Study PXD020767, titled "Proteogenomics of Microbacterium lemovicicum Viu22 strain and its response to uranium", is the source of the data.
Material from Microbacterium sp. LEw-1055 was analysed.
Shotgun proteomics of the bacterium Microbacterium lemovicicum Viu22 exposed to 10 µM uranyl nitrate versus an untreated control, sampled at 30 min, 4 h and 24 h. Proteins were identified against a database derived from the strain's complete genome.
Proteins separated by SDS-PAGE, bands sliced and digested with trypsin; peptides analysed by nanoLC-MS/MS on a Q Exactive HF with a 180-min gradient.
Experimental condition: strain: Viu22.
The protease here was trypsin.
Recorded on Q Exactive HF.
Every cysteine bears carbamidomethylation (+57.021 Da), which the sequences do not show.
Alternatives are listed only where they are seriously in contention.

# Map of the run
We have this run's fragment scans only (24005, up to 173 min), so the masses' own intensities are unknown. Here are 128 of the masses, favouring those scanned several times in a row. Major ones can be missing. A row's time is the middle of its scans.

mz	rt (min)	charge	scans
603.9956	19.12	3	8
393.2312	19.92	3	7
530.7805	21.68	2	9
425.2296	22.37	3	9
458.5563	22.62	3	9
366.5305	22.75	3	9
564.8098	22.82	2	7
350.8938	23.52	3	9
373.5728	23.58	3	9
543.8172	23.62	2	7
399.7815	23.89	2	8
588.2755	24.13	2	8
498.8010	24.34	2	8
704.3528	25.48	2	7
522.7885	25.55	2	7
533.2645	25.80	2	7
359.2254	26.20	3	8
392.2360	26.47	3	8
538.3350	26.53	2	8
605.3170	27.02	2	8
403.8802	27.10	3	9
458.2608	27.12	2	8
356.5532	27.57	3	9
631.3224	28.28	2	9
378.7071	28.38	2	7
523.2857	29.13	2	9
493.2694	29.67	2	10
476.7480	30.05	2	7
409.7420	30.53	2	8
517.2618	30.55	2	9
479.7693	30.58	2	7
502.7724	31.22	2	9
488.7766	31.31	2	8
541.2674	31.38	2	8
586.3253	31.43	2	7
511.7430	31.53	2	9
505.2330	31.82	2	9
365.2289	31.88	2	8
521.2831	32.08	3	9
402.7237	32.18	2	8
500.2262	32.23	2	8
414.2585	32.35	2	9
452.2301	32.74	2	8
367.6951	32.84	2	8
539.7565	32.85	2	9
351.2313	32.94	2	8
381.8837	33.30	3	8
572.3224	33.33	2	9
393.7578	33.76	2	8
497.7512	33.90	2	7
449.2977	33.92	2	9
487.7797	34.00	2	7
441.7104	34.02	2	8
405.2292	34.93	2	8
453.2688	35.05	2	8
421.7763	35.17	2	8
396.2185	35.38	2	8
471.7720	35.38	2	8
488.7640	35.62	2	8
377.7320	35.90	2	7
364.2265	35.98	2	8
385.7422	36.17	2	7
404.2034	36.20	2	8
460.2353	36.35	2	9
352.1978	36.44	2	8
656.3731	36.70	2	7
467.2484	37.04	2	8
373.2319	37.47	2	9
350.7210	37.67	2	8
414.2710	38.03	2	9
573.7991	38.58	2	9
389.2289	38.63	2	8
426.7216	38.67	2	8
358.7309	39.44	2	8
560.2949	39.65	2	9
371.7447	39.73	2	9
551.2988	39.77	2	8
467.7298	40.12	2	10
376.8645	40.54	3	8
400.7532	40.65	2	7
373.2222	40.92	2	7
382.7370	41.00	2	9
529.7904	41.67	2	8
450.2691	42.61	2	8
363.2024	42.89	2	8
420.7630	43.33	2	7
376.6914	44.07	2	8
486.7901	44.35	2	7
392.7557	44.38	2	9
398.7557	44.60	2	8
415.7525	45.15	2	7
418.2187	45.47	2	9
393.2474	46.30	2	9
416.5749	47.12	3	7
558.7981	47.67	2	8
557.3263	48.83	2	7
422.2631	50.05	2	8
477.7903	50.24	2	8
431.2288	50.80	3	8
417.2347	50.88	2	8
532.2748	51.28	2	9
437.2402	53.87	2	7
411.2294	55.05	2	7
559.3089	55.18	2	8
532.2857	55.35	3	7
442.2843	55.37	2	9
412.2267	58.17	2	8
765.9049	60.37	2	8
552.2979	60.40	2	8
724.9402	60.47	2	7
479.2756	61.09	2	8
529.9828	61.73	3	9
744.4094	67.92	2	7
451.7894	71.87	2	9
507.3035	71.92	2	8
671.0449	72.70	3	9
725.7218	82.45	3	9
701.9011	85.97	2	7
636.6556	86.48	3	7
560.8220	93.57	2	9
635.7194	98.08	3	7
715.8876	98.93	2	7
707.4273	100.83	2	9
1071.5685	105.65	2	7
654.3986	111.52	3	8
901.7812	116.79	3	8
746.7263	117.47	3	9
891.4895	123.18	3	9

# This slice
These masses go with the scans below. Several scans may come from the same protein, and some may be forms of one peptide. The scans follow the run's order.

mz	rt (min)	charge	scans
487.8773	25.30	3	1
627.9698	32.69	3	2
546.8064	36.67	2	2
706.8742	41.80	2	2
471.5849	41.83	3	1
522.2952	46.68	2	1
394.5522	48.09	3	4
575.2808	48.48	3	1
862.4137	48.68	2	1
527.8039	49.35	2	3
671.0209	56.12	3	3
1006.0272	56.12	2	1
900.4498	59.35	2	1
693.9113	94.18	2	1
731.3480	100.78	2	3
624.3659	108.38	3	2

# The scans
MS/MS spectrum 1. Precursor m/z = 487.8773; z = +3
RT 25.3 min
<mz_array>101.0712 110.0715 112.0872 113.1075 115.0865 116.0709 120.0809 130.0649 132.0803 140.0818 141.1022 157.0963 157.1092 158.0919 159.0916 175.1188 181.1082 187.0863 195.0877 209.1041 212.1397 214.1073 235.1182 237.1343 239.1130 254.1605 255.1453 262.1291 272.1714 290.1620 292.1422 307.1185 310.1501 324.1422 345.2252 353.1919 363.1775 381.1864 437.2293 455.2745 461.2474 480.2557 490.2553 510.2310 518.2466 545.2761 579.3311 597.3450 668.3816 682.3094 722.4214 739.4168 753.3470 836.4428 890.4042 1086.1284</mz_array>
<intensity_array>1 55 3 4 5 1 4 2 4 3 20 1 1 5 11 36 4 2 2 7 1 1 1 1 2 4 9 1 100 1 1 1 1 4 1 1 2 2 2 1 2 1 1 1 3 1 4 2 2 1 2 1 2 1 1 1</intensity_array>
Interpretation: none found
Some peaks fit a peptide that may have been co-isolated: RLNAAAAAAAPHGLR [z=3] - 175.1188: y1 | 345.2252: y3 | 455.2745: b4 | 597.3450: b6 | 668.3816: b7 | 739.4168: b8

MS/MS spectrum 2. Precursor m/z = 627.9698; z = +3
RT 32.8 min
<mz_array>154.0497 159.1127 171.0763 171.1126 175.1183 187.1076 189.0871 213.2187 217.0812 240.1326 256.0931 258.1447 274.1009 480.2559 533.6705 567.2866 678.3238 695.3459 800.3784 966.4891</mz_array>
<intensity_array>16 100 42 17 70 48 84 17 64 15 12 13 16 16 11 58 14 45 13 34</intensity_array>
Interpretation: SEGAEQKADGTIQSGTFR (confidence 90%)
Matched peaks: 175.1183: y1 | 189.0871: a2 | 217.0812: b2 | 256.0931: b3-H2O | 274.1009: b3 | 480.2559: y4 | 567.2866: y5 | 678.3238: y6-NH3 | 695.3459: y6 | 966.4891: y9

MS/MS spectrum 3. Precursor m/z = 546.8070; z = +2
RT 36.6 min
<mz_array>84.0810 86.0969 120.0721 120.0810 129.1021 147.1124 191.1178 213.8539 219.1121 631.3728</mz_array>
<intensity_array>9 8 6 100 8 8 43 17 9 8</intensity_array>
Interpretation: FAGSVGTQVVK (confidence 90%)
Matched peaks: 84.0810: K-NH3 immonium | 120.0810: F immonium | 129.1021: y1-H2O | 147.1124: y1 | 191.1178: a2 | 219.1121: b2 | 631.3728: y6

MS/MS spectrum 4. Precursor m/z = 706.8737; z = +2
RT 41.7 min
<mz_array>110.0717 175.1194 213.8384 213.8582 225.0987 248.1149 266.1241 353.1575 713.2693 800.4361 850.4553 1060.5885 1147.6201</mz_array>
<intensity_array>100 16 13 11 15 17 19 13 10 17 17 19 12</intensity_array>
Interpretation: GAHSFLVVANAGNR (confidence 90%)
Matched peaks: 110.0717: H immonium | 175.1194: y1 | 225.0987: int HS | 248.1149: b3-H2O | 266.1241: b3 | 353.1575: b4 | 800.4361: y8 | 1060.5885: y10 | 1147.6201: y11

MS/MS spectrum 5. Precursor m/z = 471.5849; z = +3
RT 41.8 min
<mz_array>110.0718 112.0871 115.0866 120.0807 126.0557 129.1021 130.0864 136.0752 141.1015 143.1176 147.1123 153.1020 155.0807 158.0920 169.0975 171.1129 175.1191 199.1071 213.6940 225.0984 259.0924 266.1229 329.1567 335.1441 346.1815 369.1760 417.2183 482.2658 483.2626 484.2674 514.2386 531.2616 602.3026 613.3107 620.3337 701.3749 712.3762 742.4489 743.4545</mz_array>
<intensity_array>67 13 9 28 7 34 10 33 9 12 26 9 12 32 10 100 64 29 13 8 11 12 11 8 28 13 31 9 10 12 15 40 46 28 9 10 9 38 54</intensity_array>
Interpretation: GAHSFLVVANAGNR (confidence 99%)
Matched peaks: 110.0718: H immonium | 112.0871: R-NH3 immonium | 120.0807: F immonium | 143.1176: int VA-CO | 158.0920: y1-NH3 | 171.1129: int VA | 175.1191: y1 | 225.0984: int HS | 266.1229: b3 | 329.1567: y3-NH3 | 335.1441: b4-H2O | 346.1815: y3 | 417.2183: y4 | 514.2386: y5-NH3 | 531.2616: y5 | 602.3026: y6 | 613.3107: b6 | 701.3749: y7 | 712.3762: b7

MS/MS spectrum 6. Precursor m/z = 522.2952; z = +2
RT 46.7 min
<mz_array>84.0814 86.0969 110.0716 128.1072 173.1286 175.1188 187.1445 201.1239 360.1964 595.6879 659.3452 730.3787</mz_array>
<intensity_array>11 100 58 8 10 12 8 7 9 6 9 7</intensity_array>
Interpretation: VTLAAIDNAR (confidence 99%)
Matched peaks: 86.0969: L/I immonium | 173.1286: a2 | 175.1188: y1 | 201.1239: b2 | 360.1964: y3 | 659.3452: y6 | 730.3787: y7

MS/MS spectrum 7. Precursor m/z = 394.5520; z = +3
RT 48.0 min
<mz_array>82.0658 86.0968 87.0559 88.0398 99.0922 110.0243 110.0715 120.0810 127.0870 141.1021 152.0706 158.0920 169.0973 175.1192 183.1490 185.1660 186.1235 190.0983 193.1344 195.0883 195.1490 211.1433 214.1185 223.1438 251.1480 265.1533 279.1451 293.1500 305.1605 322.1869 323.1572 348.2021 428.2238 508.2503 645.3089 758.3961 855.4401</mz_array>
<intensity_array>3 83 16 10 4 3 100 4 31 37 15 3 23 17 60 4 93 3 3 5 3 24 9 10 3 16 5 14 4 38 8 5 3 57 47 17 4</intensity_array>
Interpretation: NVLPIHGEFR (confidence 99%)
Matched peaks: 86.0968: L/I immonium | 87.0559: a1 | 110.0715: H immonium | 120.0810: F immonium | 158.0920: y1-NH3 | 175.1192: y1 | 183.1490: int LP-CO | 186.1235: a2 | 195.0883: int HG | 211.1433: int LP | 214.1185: b2 | 251.1480: int IH | 305.1605: y2-NH3 | 322.1869: y2 | 323.1572: y5^2+ | 348.2021: int PIH | 428.2238: y7^2+ | 508.2503: y4 | 645.3089: y5 | 758.3961: y6 | 855.4401: y7

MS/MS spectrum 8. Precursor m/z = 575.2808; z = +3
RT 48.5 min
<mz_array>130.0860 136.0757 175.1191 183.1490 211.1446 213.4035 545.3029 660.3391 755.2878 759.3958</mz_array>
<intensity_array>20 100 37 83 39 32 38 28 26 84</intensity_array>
Interpretation: HSTDADGAPLVDLQER (confidence 90%)
Matched peaks: 175.1191: y1 | 183.1490: int PL-CO | 211.1446: int PL | 545.3029: y4 | 660.3391: y5 | 755.2878: b8 | 759.3958: y6

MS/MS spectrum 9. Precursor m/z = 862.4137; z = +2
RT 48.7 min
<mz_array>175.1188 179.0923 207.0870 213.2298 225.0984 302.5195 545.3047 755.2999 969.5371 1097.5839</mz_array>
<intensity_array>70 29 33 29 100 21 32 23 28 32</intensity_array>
The same neutral mass as scan 8, in a different charge state and at about the same time. The peaks in common include that scan's b8, y1 and y4.
Interpretation: HSTDADGAPLVDLQER (confidence 90%)
Matched peaks: 175.1188: y1 | 207.0870: b2-H2O | 225.0984: b2 | 545.3047: y4 | 755.2999: b8 | 969.5371: y8

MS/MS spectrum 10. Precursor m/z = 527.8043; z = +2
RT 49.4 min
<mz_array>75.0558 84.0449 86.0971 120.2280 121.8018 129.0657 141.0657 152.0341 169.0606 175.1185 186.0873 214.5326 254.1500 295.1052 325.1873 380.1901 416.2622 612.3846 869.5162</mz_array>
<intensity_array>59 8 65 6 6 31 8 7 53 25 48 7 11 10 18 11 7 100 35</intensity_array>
Interpretation: GQSGLPVQLR (confidence 90%)
Matched peaks: 84.0449: Q-NH3 immonium | 86.0971: L/I immonium | 169.0606: b2-NH3 | 175.1185: y1 | 186.0873: b2 | 325.1873: int PVQ | 416.2622: y3 | 612.3846: y5 | 869.5162: y8

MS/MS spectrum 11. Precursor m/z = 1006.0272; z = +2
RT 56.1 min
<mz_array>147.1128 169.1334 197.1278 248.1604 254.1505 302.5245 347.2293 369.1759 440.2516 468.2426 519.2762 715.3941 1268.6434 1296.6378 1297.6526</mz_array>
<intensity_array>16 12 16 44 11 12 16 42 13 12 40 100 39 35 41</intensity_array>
Interpretation: GQEVRDTGGPISVPVGDVTK (confidence 45%); or GQDVRDTGGPITVPVGDVTK (confidence 45%)
More than one peptide fits the precursor and some of the fragments.
Matched peaks for the first candidate: 147.1128: y1 | 169.1334: int VP-CO | 197.1278: int VP | 248.1604: y2 | 254.1505: int PVG | 347.2293: y3 | 369.1759: int PVGD | 468.2426: int PVGDV | 519.2762: y5 | 715.3941: y7 | 1296.6378: b13

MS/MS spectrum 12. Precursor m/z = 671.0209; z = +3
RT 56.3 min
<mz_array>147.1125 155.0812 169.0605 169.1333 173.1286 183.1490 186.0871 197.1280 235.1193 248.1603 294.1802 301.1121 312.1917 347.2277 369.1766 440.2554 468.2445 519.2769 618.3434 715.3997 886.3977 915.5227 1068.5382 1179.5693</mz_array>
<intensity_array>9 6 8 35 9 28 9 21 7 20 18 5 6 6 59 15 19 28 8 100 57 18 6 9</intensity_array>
Interpretation: GQDVRDTGGPITVPVGDVTK (confidence 99%)
Matched peaks: 147.1125: y1 | 155.0812: int GP | 169.0605: b2-NH3 | 169.1333: int VP-CO | 186.0871: b2 | 197.1280: int VP | 248.1603: y2 | 294.1802: int PIT-H2O | 301.1121: b3 | 312.1917: int PIT | 347.2277: y3 | 369.1766: int PVGD | 468.2445: int PVGDV | 519.2769: y5 | 618.3434: y6 | 715.3997: y7 | 886.3977: b9 | 915.5227: y9 | 1179.5693: b12-H2O

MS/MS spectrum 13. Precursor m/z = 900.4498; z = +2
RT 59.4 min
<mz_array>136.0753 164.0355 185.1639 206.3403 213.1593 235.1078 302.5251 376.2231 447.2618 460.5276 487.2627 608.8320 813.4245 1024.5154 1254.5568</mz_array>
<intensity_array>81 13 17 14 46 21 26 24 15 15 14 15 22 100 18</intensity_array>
Interpretation: VLYAVDDPNPVAGGGAER (confidence 90%)
Matched peaks: 136.0753: Y immonium | 185.1639: a2 | 213.1593: b2 | 235.1078: int YA | 376.2231: b3 | 447.2618: b4 | 813.4245: y9 | 1024.5154: y11 | 1254.5568: y13

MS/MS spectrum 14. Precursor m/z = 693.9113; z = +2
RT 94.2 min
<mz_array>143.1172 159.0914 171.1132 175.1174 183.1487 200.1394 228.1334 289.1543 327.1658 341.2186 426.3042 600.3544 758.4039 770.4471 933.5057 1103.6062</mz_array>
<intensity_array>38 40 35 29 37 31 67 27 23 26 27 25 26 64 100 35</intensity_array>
Interpretation: LGIGIYGLSPIAGR (confidence 99%)
Matched peaks: 143.1172: a2 | 171.1132: b2 | 175.1174: y1 | 228.1334: int GIG | 341.2186: b4 | 600.3544: y6 | 770.4471: y8 | 933.5057: y9 | 1103.6062: y11

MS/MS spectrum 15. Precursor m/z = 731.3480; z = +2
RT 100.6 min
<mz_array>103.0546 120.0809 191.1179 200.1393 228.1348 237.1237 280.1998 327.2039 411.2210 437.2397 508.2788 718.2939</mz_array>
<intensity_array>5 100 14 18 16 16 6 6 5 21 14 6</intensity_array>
Interpretation: NLVCACPPIEAFA (confidence 90%)
Matched peaks: 120.0809: F immonium | 200.1393: a2 | 228.1348: b2 | 237.1237: y2 | 327.2039: b3 | 411.2210: int PIEA | 437.2397: int PPIE | 508.2788: int PPIEA | 718.2939: b6

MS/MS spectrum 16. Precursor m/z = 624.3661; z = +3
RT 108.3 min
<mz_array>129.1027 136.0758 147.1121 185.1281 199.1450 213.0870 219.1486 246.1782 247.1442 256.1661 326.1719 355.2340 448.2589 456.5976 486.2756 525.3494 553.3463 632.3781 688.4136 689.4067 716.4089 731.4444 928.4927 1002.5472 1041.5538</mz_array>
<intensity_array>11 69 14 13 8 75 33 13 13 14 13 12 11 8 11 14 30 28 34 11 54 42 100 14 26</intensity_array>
Interpretation: RPISVYPDLVVALAMVK (confidence 99%)
Matched peaks: 129.1027: y1-H2O | 136.0758: Y immonium | 147.1121: y1 | 185.1281: int AL | 199.1450: int VV | 213.0870: int PD | 246.1782: y2 | 256.1661: int ALA | 326.1719: int PDL | 355.2340: int VALA | 448.2589: y4 | 525.3494: a5 | 553.3463: b5 | 632.3781: y6 | 688.4136: a6 | 716.4089: b6 | 731.4444: y7 | 928.4927: b8 | 1041.5538: b9

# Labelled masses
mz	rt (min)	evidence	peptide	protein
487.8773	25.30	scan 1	not assigned	-
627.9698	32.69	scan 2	SEGAEQKADGTIQSGTFR	-
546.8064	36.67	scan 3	FAGSVGTQVVK	-
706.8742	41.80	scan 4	GAHSFLVVANAGNR	-
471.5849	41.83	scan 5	GAHSFLVVANAGNR	-
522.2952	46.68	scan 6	VTLAAIDNAR	-
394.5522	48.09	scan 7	NVLPIHGEFR	-
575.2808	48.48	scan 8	HSTDADGAPLVDLQER	-
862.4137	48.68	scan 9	HSTDADGAPLVDLQER	-
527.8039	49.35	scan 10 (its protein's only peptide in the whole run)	GQSGLPVQLR	cytochrome-c oxidase (A0A147F632) (rests on one peptide)
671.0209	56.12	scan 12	GQDVRDTGGPITVPVGDVTK	-
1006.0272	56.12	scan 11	GQEVRDTGGPISVPVGDVTK (only a guess)	-
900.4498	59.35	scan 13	VLYAVDDPNPVAGGGAER	-
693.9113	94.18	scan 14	LGIGIYGLSPIAGR	-
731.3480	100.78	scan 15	NLVCACPPIEAFA	-
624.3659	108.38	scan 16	RPISVYPDLVVALAMVK	-